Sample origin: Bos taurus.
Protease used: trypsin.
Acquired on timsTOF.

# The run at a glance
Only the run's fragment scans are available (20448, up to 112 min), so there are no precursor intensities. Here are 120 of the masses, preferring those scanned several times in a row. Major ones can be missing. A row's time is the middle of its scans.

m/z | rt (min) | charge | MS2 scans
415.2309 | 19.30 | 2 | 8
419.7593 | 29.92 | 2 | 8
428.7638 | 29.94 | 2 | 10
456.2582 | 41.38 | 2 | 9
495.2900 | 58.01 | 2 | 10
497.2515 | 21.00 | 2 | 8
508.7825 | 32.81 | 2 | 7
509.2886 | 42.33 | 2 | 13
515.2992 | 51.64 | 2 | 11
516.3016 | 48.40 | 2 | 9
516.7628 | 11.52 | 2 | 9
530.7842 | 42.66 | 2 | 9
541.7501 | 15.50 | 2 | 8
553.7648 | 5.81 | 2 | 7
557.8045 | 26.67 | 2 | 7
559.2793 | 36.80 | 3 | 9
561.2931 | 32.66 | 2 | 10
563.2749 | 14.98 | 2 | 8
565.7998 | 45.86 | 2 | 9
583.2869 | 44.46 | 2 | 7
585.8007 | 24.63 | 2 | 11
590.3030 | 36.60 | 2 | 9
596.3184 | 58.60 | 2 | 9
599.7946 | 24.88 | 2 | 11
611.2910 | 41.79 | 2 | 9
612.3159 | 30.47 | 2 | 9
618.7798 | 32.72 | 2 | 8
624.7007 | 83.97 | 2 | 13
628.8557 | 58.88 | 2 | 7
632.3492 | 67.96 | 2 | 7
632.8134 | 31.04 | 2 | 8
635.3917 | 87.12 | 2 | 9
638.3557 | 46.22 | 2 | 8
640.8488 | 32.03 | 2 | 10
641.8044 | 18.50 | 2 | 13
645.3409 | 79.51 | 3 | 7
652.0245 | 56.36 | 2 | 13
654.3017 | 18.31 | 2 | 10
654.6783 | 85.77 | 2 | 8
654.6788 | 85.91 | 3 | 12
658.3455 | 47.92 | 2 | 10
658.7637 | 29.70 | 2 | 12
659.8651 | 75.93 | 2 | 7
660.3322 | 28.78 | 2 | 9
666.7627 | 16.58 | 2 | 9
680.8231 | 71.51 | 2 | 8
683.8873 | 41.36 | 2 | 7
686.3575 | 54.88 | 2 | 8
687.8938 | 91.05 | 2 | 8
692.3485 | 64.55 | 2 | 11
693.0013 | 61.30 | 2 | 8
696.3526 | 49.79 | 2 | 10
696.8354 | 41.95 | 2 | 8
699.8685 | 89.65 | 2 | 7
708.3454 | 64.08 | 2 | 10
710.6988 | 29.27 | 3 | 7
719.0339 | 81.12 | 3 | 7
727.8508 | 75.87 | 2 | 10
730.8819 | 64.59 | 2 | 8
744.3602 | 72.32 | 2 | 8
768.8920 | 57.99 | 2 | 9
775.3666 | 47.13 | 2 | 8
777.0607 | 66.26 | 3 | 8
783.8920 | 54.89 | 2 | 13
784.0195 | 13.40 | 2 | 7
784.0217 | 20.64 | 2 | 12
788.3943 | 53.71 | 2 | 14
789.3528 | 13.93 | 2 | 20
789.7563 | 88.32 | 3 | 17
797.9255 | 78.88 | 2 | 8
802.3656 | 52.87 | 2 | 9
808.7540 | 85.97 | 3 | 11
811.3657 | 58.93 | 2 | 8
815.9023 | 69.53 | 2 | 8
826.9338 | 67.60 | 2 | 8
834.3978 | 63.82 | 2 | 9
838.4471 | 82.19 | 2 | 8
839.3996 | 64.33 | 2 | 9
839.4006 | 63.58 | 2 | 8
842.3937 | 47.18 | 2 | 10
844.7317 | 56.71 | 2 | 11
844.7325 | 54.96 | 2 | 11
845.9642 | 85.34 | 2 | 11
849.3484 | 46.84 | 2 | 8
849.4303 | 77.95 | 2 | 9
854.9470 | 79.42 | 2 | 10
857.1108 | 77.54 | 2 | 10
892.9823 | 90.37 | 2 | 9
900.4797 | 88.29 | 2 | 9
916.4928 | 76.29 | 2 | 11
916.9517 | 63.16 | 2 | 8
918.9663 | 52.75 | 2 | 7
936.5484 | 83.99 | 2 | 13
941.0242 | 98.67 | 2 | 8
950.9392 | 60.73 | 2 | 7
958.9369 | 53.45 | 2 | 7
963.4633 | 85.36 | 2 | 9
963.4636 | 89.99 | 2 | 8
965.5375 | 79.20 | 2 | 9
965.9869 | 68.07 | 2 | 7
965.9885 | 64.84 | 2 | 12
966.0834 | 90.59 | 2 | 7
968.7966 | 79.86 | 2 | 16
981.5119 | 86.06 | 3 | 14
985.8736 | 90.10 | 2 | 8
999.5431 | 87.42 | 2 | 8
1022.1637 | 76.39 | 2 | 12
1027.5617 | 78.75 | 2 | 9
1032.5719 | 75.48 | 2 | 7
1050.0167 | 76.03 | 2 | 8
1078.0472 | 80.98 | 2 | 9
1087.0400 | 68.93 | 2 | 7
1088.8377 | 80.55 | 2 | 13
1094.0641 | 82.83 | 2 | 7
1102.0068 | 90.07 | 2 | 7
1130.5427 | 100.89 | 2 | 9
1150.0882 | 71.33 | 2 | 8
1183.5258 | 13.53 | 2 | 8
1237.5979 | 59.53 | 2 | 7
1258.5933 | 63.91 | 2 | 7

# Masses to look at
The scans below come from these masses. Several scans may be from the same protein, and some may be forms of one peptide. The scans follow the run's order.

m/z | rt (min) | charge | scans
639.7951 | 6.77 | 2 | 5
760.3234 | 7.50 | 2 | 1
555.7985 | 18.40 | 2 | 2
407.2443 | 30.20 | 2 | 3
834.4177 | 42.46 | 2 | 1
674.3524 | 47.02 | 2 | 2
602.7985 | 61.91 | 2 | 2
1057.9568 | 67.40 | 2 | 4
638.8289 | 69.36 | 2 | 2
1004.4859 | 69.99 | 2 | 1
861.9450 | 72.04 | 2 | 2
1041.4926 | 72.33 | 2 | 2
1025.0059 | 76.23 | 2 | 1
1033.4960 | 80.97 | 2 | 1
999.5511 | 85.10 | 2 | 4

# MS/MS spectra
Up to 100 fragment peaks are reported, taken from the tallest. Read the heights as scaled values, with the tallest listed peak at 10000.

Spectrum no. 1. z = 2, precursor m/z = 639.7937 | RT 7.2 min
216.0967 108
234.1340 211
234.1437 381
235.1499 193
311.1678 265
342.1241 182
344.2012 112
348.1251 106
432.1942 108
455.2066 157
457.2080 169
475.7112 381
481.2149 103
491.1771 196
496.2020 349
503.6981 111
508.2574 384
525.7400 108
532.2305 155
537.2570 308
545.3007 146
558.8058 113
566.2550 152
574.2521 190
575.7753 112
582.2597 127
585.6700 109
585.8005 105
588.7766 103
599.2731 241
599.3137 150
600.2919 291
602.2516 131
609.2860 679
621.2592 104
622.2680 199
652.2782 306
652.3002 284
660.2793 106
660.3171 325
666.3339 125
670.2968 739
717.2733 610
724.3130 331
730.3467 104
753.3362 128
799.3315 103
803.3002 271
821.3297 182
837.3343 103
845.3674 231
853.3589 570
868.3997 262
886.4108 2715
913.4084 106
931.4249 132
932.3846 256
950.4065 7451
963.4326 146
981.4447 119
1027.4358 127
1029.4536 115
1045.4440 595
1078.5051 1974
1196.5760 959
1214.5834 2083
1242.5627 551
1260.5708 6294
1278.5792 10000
Peptide call: EAKPEDLM[+15.9949]DSK
Assignment confidence: 99%
Marked peaks: y2 = 234.1437 | b3-H2O = 311.1678 | b8-NH3^2+ = 457.2080 | y8^2+ = 475.7112 | DLM[+15.9949]D internal = 491.1771 | y4 = 496.2020 | b5-H2O = 537.2570 | y5 = 609.2860 | b6-H2O = 652.3002 | y6-CH4SO = 660.3171 | b6 = 670.2968 | PEDLM[+15.9949]D internal = 717.2733 | y6 = 724.3130 | y7 = 853.3589 | y8-CH4SO = 886.4108 | y8-H2O = 932.3846 | y8 = 950.4065 | b9-CH4SO = 981.4447 | b9-H2O = 1027.4358 | b9 = 1045.4440 | y9 = 1078.5051 | p = 1278.5792

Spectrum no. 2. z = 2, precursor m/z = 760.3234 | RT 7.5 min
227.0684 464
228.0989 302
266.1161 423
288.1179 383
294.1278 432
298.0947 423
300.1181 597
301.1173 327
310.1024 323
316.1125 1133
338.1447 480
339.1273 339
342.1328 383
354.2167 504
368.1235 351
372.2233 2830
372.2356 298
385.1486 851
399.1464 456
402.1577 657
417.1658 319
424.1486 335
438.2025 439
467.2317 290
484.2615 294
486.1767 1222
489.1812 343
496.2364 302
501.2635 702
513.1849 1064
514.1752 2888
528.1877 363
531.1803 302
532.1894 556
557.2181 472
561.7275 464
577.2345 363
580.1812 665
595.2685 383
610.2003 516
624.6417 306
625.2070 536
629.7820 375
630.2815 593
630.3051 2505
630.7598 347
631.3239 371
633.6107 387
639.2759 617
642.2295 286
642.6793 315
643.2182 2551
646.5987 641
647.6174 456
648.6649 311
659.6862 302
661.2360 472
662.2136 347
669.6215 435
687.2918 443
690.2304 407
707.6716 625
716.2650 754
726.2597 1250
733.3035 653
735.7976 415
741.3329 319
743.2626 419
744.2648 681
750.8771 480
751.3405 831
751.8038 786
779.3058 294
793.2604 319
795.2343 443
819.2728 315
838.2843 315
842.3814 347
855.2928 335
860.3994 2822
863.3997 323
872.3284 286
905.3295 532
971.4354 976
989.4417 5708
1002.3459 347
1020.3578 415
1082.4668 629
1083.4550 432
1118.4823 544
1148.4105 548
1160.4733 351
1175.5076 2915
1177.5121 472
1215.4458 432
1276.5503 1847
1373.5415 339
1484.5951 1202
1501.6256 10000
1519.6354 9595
Peptide call: QDTGEETEEEPQK
Assignment confidence: 99%
Marked peaks: b2-NH3 = 227.0684 | TGE internal = 288.1179 | GEE internal = 316.1125 | y3 = 372.2233 | b4 = 402.1577 | EETE internal = 489.1812 | y4 = 501.2635 | b5-H2O = 513.1849 | b5-NH3 = 514.1752 | y11-H2O^2+ = 629.7820 | y5 = 630.3051 | b6-H2O = 642.2295 | b6-NH3 = 643.2182 | y12-H2O^2+ = 687.2918 | y6-H2O = 741.3329 | b7-NH3 = 744.2648 | p-NH3^2+ = 751.8038 | y7-H2O = 842.3814 | y7 = 860.3994 | b8-H2O = 872.3284 | y8-H2O = 971.4354 | y8 = 989.4417 | b9-NH3 = 1002.3459 | y9 = 1118.4823 | b10 = 1148.4105 | y10 = 1175.5076 | y11 = 1276.5503 | b12 = 1373.5415 | p = 1519.6354

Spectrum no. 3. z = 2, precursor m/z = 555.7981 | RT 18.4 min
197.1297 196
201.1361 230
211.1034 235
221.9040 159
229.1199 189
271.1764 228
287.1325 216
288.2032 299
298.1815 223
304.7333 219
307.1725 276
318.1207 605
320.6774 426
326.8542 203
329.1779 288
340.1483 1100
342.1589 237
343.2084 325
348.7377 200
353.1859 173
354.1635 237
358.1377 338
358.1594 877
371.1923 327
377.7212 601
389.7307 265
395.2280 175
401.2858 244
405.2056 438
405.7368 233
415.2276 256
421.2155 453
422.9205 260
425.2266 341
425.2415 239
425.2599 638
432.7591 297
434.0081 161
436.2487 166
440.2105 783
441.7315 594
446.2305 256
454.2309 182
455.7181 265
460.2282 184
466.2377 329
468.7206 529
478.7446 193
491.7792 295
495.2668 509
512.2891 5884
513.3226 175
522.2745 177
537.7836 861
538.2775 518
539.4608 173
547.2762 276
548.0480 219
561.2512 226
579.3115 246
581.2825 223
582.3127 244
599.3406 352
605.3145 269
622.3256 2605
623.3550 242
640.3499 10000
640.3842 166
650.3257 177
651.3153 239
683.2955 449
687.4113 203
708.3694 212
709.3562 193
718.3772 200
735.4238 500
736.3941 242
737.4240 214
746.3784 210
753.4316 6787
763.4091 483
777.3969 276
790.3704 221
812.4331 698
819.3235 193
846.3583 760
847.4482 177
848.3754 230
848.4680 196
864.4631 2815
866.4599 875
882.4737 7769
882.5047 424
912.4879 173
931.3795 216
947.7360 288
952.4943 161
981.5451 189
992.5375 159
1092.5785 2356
Peptide call: EVEIQSHLR
Assignment confidence: 99%
Marked peaks: b2 = 229.1199 | y2-NH3 = 271.1764 | y2 = 288.2032 | y5^2+ = 320.6774 | IQS internal = 329.1779 | b3-H2O = 340.1483 | b3 = 358.1594 | EIQ internal = 371.1923 | y3 = 425.2599 | b8-NH3^2+ = 460.2282 | IQSH internal = 466.2377 | y4-NH3 = 495.2668 | y4 = 512.2891 | p-NH3^2+ = 547.2762 | b5-H2O = 581.2825 | y5 = 640.3499 | y6-H2O = 735.4238 | y6 = 753.4316 | y7-H2O = 864.4631 | y7 = 882.4737 | y8 = 981.5451

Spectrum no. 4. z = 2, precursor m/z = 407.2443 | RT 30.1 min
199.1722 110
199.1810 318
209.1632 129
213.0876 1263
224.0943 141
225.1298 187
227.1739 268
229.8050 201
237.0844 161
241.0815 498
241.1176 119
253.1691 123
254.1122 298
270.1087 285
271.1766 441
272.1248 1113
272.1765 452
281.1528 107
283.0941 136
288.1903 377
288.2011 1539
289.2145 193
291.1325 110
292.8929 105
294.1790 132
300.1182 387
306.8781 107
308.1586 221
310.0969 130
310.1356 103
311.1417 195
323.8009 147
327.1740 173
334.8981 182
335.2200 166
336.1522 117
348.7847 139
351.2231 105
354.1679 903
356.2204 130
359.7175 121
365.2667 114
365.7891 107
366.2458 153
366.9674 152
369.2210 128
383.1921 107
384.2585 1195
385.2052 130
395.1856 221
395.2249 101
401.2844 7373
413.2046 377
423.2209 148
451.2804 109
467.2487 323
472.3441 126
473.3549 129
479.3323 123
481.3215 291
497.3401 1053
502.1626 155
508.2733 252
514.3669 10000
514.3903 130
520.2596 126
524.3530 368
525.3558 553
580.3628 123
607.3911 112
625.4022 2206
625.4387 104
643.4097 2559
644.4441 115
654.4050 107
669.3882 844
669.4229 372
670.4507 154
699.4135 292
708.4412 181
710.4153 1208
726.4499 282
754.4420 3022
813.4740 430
Peptide call: DPSLLLR
Assignment confidence: 85%
Marked peaks: LL-CO internal = 199.1810 | b2 = 213.0876 | LL internal = 227.1739 | y2-NH3 = 271.1766 | a3 = 272.1248 | y2 = 288.2011 | b3 = 300.1182 | y3-NH3 = 384.2585 | a4 = 385.2052 | b4-H2O = 395.1856 | y3 = 401.2844 | b4 = 413.2046 | y4-NH3 = 497.3401 | b5-H2O = 508.2733 | y4 = 514.3669 | p = 813.4740

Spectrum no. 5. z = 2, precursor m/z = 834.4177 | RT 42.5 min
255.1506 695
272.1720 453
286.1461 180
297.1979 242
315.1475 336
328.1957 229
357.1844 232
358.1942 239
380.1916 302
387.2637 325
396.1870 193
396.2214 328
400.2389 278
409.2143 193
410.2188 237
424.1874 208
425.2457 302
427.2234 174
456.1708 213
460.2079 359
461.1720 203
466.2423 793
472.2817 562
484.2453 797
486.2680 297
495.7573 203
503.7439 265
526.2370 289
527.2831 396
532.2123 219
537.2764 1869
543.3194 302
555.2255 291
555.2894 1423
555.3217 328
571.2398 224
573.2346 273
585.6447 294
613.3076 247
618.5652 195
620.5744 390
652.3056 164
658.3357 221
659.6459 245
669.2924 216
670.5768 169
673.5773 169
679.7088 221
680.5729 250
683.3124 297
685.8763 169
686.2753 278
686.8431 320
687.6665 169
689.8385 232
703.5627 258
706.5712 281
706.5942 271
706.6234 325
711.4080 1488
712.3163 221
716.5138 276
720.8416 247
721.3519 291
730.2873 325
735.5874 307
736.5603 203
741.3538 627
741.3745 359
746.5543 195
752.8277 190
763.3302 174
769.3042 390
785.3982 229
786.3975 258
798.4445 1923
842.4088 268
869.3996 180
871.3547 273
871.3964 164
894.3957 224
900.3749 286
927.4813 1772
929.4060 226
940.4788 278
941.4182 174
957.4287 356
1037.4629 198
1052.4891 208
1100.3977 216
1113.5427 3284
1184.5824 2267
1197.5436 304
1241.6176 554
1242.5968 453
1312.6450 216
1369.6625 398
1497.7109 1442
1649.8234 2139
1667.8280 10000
Peptide call: GLGAGAGAGEESPAASLPR
Assignment confidence: 99%
Marked peaks: y2 = 272.1720 | b6-H2O = 409.2143 | b6 = 427.2234 | b7-H2O = 466.2423 | y4 = 472.2817 | b7 = 484.2453 | b8-H2O = 537.2764 | y5 = 543.3194 | b8 = 555.2894 | y7 = 711.4080 | y16^2+ = 720.8416 | b10 = 741.3538 | y8 = 798.4445 | y9 = 927.4813 | b12 = 957.4287 | y11 = 1113.5427 | y12 = 1184.5824 | y13 = 1241.6176 | y14 = 1312.6450 | y15 = 1369.6625 | y17 = 1497.7109 | p = 1667.8280

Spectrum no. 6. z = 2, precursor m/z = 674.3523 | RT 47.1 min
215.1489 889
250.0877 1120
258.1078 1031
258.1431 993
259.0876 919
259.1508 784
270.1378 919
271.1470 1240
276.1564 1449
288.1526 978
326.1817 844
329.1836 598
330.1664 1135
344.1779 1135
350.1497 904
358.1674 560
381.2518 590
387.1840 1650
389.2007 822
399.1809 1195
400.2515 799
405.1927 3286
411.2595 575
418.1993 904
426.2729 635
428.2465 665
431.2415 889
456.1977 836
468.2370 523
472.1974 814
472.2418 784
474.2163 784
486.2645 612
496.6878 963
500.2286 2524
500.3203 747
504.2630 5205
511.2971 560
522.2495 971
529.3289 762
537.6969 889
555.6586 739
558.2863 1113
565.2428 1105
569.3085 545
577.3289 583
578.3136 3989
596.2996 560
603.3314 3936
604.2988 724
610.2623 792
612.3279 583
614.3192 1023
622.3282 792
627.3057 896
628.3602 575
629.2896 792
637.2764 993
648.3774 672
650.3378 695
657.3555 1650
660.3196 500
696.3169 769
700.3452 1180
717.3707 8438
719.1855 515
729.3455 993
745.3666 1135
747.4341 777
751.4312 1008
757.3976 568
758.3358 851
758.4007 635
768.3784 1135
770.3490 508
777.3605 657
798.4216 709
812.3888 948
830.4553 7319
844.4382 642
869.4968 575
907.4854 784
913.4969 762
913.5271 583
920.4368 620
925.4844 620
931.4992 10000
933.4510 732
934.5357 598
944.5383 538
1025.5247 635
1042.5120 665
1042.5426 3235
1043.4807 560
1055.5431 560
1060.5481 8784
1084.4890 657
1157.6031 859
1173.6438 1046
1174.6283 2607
Peptide call: SSLETLNVVEEK
Assignment confidence: 99%
Marked peaks: y2-H2O = 258.1431 | b3-H2O = 270.1378 | y2 = 276.1564 | b3 = 288.1526 | SLE internal = 330.1664 | LET internal = 344.1779 | y3-H2O = 387.1840 | b4-H2O = 399.1809 | y3 = 405.1927 | TLNV internal = 428.2465 | b5-H2O = 500.2286 | y4 = 504.2630 | y10-H2O^2+ = 578.3136 | y5 = 603.3314 | y11-NH3^2+ = 622.3282 | y6-NH3 = 700.3452 | y6 = 717.3707 | b7 = 745.3666 | y7 = 830.4553 | b8 = 844.4382 | y8-H2O = 913.4969 | b9-H2O = 925.4844 | y8 = 931.4992 | y9-H2O = 1042.5426 | y9 = 1060.5481 | y10 = 1173.6438

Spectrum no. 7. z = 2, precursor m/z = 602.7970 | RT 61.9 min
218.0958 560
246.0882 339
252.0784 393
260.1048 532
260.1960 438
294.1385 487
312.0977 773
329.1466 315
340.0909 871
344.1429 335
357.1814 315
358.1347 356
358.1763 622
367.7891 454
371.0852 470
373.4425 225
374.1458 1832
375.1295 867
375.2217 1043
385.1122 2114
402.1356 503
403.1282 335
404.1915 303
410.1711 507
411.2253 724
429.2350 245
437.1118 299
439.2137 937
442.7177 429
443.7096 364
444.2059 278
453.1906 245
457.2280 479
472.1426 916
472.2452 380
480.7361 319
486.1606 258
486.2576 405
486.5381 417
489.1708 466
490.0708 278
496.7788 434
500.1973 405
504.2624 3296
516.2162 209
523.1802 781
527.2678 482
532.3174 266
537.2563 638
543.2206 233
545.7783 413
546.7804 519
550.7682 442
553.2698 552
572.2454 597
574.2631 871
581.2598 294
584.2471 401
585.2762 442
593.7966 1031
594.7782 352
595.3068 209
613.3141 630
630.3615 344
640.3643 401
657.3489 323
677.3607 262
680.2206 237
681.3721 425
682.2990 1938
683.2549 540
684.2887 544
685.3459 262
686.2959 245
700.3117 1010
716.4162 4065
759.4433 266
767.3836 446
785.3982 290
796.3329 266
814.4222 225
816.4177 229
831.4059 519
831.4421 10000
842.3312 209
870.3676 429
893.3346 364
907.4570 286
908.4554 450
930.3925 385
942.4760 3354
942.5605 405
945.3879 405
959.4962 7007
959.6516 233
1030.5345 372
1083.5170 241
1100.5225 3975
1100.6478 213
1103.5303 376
Peptide call: NMQDLVEDLK
Assignment confidence: 99%
Marked peaks: a2 = 218.0958 | b2 = 246.0882 | MQ internal = 260.1048 | y2 = 260.1960 | VED internal = 344.1429 | b3 = 374.1458 | MQD internal = 375.1295 | y3 = 375.2217 | DLVE internal = 457.2280 | b4-NH3 = 472.1426 | y4-H2O = 486.2576 | b4 = 489.1708 | y4 = 504.2624 | y9-NH3^2+ = 537.2563 | y9^2+ = 545.7783 | b5-H2O = 584.2471 | p-H2O^2+ = 593.7966 | b6-NH3 = 684.2887 | y6 = 716.4162 | y7-NH3 = 814.4222 | y7 = 831.4421 | y8-NH3 = 942.4760 | b8 = 945.3879 | y8 = 959.4962

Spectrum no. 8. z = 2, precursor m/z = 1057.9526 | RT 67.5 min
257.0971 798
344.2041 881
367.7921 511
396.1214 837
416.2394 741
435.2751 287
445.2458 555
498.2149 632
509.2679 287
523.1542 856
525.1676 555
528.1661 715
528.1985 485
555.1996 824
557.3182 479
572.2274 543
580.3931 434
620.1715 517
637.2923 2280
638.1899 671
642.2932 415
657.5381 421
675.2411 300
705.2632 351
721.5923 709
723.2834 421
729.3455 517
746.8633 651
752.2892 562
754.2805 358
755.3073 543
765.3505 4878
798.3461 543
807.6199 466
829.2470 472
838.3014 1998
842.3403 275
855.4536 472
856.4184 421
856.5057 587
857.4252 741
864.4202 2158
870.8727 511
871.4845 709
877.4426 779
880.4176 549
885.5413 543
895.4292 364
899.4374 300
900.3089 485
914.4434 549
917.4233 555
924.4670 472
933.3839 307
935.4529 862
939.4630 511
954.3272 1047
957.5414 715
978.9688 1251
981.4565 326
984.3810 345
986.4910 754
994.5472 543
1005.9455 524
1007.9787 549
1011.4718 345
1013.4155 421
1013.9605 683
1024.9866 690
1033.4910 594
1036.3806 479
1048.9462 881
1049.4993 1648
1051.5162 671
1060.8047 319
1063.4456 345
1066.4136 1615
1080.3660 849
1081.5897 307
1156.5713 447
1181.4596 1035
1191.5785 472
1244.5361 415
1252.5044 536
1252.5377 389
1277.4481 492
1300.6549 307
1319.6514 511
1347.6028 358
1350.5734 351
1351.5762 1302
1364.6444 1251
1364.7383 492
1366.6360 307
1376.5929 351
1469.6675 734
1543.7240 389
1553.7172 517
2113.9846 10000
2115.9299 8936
Peptide call: DEYDDLSDLNAVQM[+15.9949]ESVR
Assignment confidence: 90%
Marked peaks: b5-H2O = 620.1715 | y5 = 637.2923 | b5 = 638.1899 | y6 = 765.3505 | b7 = 838.3014 | y7 = 864.4202 | y8 = 935.4529 | p-H2O^2+ = 1048.9462 | y9 = 1049.4993 | b9 = 1066.4136 | y12-NH3 = 1347.6028 | b12 = 1350.5734 | y12 = 1364.6444

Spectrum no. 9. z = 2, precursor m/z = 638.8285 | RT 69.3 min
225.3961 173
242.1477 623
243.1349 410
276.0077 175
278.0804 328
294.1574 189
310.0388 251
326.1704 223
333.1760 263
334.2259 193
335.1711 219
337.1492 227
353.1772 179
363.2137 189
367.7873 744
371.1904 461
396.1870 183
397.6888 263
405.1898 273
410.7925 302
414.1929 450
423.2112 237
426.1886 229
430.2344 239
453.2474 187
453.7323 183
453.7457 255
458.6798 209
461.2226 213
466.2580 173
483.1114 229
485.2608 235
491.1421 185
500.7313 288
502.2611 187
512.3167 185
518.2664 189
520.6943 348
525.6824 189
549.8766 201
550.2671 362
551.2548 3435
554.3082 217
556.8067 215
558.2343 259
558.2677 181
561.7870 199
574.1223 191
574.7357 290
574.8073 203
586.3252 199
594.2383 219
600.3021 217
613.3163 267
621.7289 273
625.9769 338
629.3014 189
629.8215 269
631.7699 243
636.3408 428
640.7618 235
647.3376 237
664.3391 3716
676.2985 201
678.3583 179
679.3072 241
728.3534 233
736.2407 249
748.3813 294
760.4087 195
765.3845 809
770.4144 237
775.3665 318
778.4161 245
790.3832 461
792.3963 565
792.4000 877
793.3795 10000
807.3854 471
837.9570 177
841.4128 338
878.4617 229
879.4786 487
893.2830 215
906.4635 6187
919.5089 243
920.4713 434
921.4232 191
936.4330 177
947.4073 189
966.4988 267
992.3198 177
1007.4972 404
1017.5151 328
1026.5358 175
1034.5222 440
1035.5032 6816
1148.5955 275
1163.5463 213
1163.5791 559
Peptide call: LQELEEEMKK
Assignment confidence: 95%
Marked peaks: b2 = 242.1477 | EL internal = 243.1349 | b3-H2O = 353.1772 | b3 = 371.1904 | y7^2+ = 453.7323 | b4-H2O = 466.2580 | y4-NH3 = 518.2664 | b5 = 613.3163 | p-H2O^2+ = 629.8215 | y5 = 664.3391 | y6-H2O = 775.3665 | y6 = 793.3795 | y7 = 906.4635 | y8 = 1035.5032 | y9 = 1163.5463

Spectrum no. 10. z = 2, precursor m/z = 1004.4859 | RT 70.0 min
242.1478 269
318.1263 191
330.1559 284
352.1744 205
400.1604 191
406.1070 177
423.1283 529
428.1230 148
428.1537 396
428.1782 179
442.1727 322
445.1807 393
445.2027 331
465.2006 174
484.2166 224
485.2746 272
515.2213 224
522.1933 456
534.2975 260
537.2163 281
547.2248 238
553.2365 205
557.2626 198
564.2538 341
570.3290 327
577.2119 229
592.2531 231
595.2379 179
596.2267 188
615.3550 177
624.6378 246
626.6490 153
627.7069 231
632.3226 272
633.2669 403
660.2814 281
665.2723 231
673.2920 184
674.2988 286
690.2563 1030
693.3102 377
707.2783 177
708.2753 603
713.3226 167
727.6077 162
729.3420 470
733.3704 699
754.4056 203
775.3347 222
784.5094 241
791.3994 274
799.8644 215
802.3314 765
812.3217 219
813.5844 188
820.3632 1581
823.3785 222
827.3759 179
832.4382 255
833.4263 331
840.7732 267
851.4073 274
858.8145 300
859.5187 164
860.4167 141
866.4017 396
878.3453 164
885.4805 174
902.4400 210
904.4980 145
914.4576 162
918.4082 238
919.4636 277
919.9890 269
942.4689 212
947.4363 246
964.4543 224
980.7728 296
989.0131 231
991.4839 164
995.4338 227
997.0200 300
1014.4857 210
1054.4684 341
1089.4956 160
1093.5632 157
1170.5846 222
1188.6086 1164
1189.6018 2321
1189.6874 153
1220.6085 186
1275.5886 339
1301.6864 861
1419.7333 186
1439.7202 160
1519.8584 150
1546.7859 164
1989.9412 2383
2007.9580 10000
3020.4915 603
Peptide call: QGVC[+57.0215]FDIPTASVTEVQEK
Assignment confidence: 90%
Marked peaks: b4-NH3 = 428.1537 | b4 = 445.1807 | y4-H2O = 485.2746 | a5 = 564.2538 | b5 = 592.2531 | y5 = 632.3226 | b6-NH3 = 690.2563 | b6 = 707.2783 | y6 = 733.3704 | b7 = 820.3632 | y7 = 832.4382 | y8-NH3 = 902.4400 | y8 = 919.4636 | b10 = 1089.4956 | y11-H2O = 1170.5846 | y11 = 1188.6086 | b12 = 1275.5886 | y12 = 1301.6864 | p = 2007.9580

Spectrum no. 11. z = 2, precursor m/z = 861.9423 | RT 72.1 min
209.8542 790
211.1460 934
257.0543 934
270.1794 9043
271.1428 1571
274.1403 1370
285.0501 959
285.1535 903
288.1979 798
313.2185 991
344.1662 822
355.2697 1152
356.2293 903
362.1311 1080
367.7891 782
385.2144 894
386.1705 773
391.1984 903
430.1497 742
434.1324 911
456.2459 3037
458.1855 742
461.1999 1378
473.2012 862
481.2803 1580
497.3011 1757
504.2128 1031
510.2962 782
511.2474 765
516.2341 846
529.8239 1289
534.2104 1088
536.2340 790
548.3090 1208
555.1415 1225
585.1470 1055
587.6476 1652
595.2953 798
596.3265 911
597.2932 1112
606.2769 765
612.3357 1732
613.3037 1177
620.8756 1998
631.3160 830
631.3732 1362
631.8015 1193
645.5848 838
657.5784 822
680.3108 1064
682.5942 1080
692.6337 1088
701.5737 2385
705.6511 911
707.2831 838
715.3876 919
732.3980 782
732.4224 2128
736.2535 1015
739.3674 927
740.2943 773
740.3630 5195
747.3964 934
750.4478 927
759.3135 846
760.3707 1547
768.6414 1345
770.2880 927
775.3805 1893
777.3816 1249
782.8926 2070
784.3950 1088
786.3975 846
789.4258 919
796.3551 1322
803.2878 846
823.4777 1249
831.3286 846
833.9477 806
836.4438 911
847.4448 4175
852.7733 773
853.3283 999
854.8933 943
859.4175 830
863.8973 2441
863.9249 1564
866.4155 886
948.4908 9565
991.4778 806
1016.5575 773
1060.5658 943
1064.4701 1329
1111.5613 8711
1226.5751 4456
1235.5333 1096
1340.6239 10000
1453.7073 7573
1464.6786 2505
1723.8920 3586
Peptide call: GVIINDYTDTETLLR
Assignment confidence: 99%
Marked peaks: b3 = 270.1794 | y2 = 288.1979 | IIND internal = 456.2459 | b5 = 497.3011 | b6-NH3 = 595.2953 | b6 = 612.3357 | y5 = 631.3732 | y6-NH3 = 715.3876 | y6 = 732.4224 | y13-NH3^2+ = 775.3805 | y7 = 847.4448 | b8-NH3 = 859.4175 | y8 = 948.4908 | b9 = 991.4778 | y9 = 1111.5613 | y10 = 1226.5751 | y11 = 1340.6239 | y12 = 1453.7073

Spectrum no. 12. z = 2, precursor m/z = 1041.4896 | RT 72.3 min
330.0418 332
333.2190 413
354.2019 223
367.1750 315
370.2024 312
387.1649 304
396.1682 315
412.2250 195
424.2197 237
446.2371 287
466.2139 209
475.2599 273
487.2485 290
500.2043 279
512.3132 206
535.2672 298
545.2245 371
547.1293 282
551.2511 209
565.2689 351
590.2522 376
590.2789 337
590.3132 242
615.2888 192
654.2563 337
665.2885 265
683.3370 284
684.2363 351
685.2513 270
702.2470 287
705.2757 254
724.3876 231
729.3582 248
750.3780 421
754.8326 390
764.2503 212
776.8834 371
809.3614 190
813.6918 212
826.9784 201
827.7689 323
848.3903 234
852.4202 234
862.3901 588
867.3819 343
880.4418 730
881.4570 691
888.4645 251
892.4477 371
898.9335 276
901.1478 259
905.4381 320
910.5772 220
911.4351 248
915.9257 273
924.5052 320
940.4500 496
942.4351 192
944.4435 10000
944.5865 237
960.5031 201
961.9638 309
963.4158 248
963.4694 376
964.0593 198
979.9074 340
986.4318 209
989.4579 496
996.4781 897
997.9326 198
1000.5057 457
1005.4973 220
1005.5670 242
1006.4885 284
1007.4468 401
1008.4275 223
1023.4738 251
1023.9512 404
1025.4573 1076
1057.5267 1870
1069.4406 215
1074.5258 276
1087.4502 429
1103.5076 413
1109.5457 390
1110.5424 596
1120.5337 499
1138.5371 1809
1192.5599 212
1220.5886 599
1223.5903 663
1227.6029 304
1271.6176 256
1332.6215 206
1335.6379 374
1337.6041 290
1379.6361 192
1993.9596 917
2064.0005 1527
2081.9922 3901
Peptide call: TTLC[+57.0215]GTLDYLPPEM[+15.9949]IEGR
Assignment confidence: 90%
Marked peaks: b7-H2O = 729.3582 | b8 = 862.3901 | y8-CH4SO = 880.4418 | y16^2+ = 940.4500 | y8 = 944.4435 | b9-H2O = 1007.4468 | b9 = 1025.4573 | y9 = 1057.5267 | a10 = 1110.5424 | b10-H2O = 1120.5337 | b10 = 1138.5371 | y10 = 1220.5886 | y11-CH4SO = 1271.6176

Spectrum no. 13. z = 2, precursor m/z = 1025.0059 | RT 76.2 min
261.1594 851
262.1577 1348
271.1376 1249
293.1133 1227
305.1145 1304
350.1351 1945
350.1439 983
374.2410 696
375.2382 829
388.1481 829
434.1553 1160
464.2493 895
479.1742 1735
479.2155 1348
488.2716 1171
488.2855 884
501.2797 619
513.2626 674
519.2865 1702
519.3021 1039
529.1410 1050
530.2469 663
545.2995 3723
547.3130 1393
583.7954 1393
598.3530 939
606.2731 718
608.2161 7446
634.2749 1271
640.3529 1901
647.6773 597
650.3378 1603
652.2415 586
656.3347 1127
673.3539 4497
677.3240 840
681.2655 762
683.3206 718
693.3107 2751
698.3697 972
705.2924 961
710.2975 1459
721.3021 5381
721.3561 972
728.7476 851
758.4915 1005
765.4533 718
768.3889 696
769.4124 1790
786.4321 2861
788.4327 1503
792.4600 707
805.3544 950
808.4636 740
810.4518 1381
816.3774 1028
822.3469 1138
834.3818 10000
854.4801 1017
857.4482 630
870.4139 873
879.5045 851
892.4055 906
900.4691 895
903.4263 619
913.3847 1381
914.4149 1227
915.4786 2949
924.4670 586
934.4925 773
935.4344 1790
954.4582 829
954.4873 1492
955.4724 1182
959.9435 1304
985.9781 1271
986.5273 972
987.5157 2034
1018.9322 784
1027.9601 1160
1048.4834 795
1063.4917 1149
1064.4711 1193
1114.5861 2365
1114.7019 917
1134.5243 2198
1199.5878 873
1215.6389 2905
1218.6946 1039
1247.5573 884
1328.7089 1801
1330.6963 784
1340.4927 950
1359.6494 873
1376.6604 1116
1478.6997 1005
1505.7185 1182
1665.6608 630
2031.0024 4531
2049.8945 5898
Peptide call: DAYEELLTQAEIQGNINK
Assignment confidence: 99%
Marked peaks: y2 = 261.1594 | YE internal = 293.1133 | b3 = 350.1351 | y3 = 374.2410 | b4 = 479.1742 | y4 = 488.2855 | y5 = 545.2995 | b5 = 608.2161 | y6-NH3 = 656.3347 | y6 = 673.3539 | a6 = 693.3107 | b6 = 721.3021 | y7-NH3 = 769.4124 | y7 = 786.4321 | b7-H2O = 816.3774 | b7 = 834.3818 | y8 = 915.4786 | b8 = 935.4344 | y9 = 986.5273 | b9 = 1063.4917 | y10 = 1114.5861 | b10 = 1134.5243 | y11 = 1215.6389 | y12 = 1328.7089 | b12-NH3 = 1359.6494 | b12 = 1376.6604

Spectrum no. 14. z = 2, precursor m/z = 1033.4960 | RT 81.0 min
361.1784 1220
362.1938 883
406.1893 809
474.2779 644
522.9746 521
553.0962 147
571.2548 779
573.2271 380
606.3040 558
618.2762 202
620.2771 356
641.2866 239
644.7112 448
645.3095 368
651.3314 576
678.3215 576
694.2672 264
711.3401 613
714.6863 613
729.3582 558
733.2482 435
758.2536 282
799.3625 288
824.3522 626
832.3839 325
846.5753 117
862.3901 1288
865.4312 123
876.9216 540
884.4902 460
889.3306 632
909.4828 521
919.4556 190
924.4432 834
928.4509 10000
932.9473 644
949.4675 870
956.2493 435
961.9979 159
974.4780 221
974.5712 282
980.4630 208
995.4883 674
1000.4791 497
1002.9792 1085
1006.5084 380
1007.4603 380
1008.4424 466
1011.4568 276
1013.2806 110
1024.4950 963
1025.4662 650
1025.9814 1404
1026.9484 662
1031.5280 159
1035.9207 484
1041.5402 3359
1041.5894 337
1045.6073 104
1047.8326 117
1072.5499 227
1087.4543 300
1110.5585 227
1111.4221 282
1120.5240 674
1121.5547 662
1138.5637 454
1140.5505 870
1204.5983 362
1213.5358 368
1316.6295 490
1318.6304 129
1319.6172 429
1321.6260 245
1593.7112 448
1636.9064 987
Compared with scan 12, the neutral mass is about 15.99 Da lighter. Shared peaks include scan 12's b8 and b9. Moved by the same mass: that scan's y8 to 928.4509, y9 to 1041.5402, y10 to 1204.5983.
Peptide call: TTLC[+57.0215]GTLDYLPPEMIEGR
Assignment confidence: 90%
Marked peaks: y3 = 361.1784 | b7-H2O = 729.3582 | b8 = 862.3901 | y8 = 928.4509 | y17-NH3^2+ = 974.4780 | b9-H2O = 1007.4603 | p-H2O^2+ = 1024.4950 | b9 = 1025.4662 | y9 = 1041.5402 | b10-H2O = 1120.5240 | b10 = 1138.5637 | y10 = 1204.5983 | y11 = 1319.6172

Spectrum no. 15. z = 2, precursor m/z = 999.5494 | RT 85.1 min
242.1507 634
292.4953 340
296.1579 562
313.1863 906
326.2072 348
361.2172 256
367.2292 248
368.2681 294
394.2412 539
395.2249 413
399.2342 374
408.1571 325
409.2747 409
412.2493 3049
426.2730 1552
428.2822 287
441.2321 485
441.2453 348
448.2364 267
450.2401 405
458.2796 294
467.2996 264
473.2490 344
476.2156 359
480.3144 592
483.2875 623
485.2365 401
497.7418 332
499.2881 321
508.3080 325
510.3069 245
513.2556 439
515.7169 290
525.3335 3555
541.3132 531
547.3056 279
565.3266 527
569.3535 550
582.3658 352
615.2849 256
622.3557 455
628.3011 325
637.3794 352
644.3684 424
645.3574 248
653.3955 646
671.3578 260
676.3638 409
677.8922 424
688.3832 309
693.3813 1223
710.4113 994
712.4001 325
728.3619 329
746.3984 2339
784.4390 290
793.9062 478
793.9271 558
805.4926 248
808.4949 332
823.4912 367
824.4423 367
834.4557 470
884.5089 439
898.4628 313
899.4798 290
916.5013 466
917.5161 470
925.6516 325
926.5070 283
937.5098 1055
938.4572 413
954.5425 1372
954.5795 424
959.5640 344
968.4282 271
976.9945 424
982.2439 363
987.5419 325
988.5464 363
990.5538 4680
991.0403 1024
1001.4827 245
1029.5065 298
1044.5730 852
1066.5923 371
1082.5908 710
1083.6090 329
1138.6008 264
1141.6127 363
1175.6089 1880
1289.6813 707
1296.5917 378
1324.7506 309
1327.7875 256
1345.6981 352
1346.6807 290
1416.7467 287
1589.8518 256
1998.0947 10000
Peptide call: QLAVLGAGLMGAGIAQVSVDK
Assignment confidence: 99%
Marked peaks: b2 = 242.1507 | b3-NH3 = 296.1579 | b3 = 313.1863 | b4-H2O = 394.2412 | b4-NH3 = 395.2249 | b4 = 412.2493 | y4 = 448.2364 | b5-NH3 = 508.3080 | b5 = 525.3335 | y5 = 547.3056 | b6-NH3 = 565.3266 | b6 = 582.3658 | b7 = 653.3955 | b8-NH3 = 693.3813 | b8 = 710.4113 | y7 = 746.3984 | y17^2+ = 793.9271 | b9-H2O = 805.4926 | b9 = 823.4912 | y18-H2O^2+ = 834.4557 | y9-NH3 = 899.4798 | y9 = 916.5013 | y20-H2O^2+ = 926.5070 | b10-NH3 = 937.5098 | b10 = 954.5425 | y10 = 987.5419 | y10 M+1 = 988.5464 | p-H2O^2+ = 990.5538 | p-NH3^2+ = 991.0403 | y11 = 1044.5730 | b12 = 1082.5908 | y12 = 1175.6089 | y14 = 1345.6981 | y15 = 1416.7467 | p = 1998.0947

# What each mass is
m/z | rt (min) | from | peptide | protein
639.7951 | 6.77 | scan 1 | EAKPEDLM[+15.9949]DSK | VAPB
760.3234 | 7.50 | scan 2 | QDTGEETEEEPQK | EPB41L2
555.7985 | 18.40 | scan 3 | EVEIQSHLR | AURKA
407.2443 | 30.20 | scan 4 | DPSLLLR | BMP15
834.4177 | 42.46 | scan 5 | GLGAGAGAGEESPAASLPR | PGRMC2
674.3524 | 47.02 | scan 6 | SSLETLNVVEEK | EPB41L2
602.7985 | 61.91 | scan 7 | NMQDLVEDLK | KRT6B of Homo sapiens (or a close relative), a contaminant
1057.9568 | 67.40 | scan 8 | DEYDDLSDLNAVQM[+15.9949]ESVR | PGRMC2
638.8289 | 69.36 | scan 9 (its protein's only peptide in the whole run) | LQELEEEMKK | SFRS17A (rests on one peptide)
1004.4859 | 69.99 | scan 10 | QGVC[+57.0215]FDIPTASVTEVQEK | DDX21
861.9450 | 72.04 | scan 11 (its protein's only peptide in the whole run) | GVIINDYTDTETLLR | MICAL2 (rests on one peptide)
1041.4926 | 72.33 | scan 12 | TTLC[+57.0215]GTLDYLPPEM[+15.9949]IEGR | AURKA
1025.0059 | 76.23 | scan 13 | DAYEELLTQAEIQGNINK | IQGAP2
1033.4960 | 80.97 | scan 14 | TTLC[+57.0215]GTLDYLPPEMIEGR | AURKA
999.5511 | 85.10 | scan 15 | QLAVLGAGLMGAGIAQVSVDK | HADHA

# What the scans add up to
- Scans 2 and 6: 2 peptides of Protein 4.1 (EPB41L2, A0A3Q1LWK1). These scans cover residues 722-733 and 878-890 of its 1046 residues.
- Scans 3, 12 and 14: 2 peptides of Aurora kinase A (AURKA, Q2TA06). These scans cover residues 181-189 and 287-304 of its 402 residues.
- Scans 5 and 8: 2 peptides of Membrane-associated progesterone receptor component 1 (PGRMC2, F6QJJ8). These scans cover residues 103-121 and 191-208 of its 247 residues.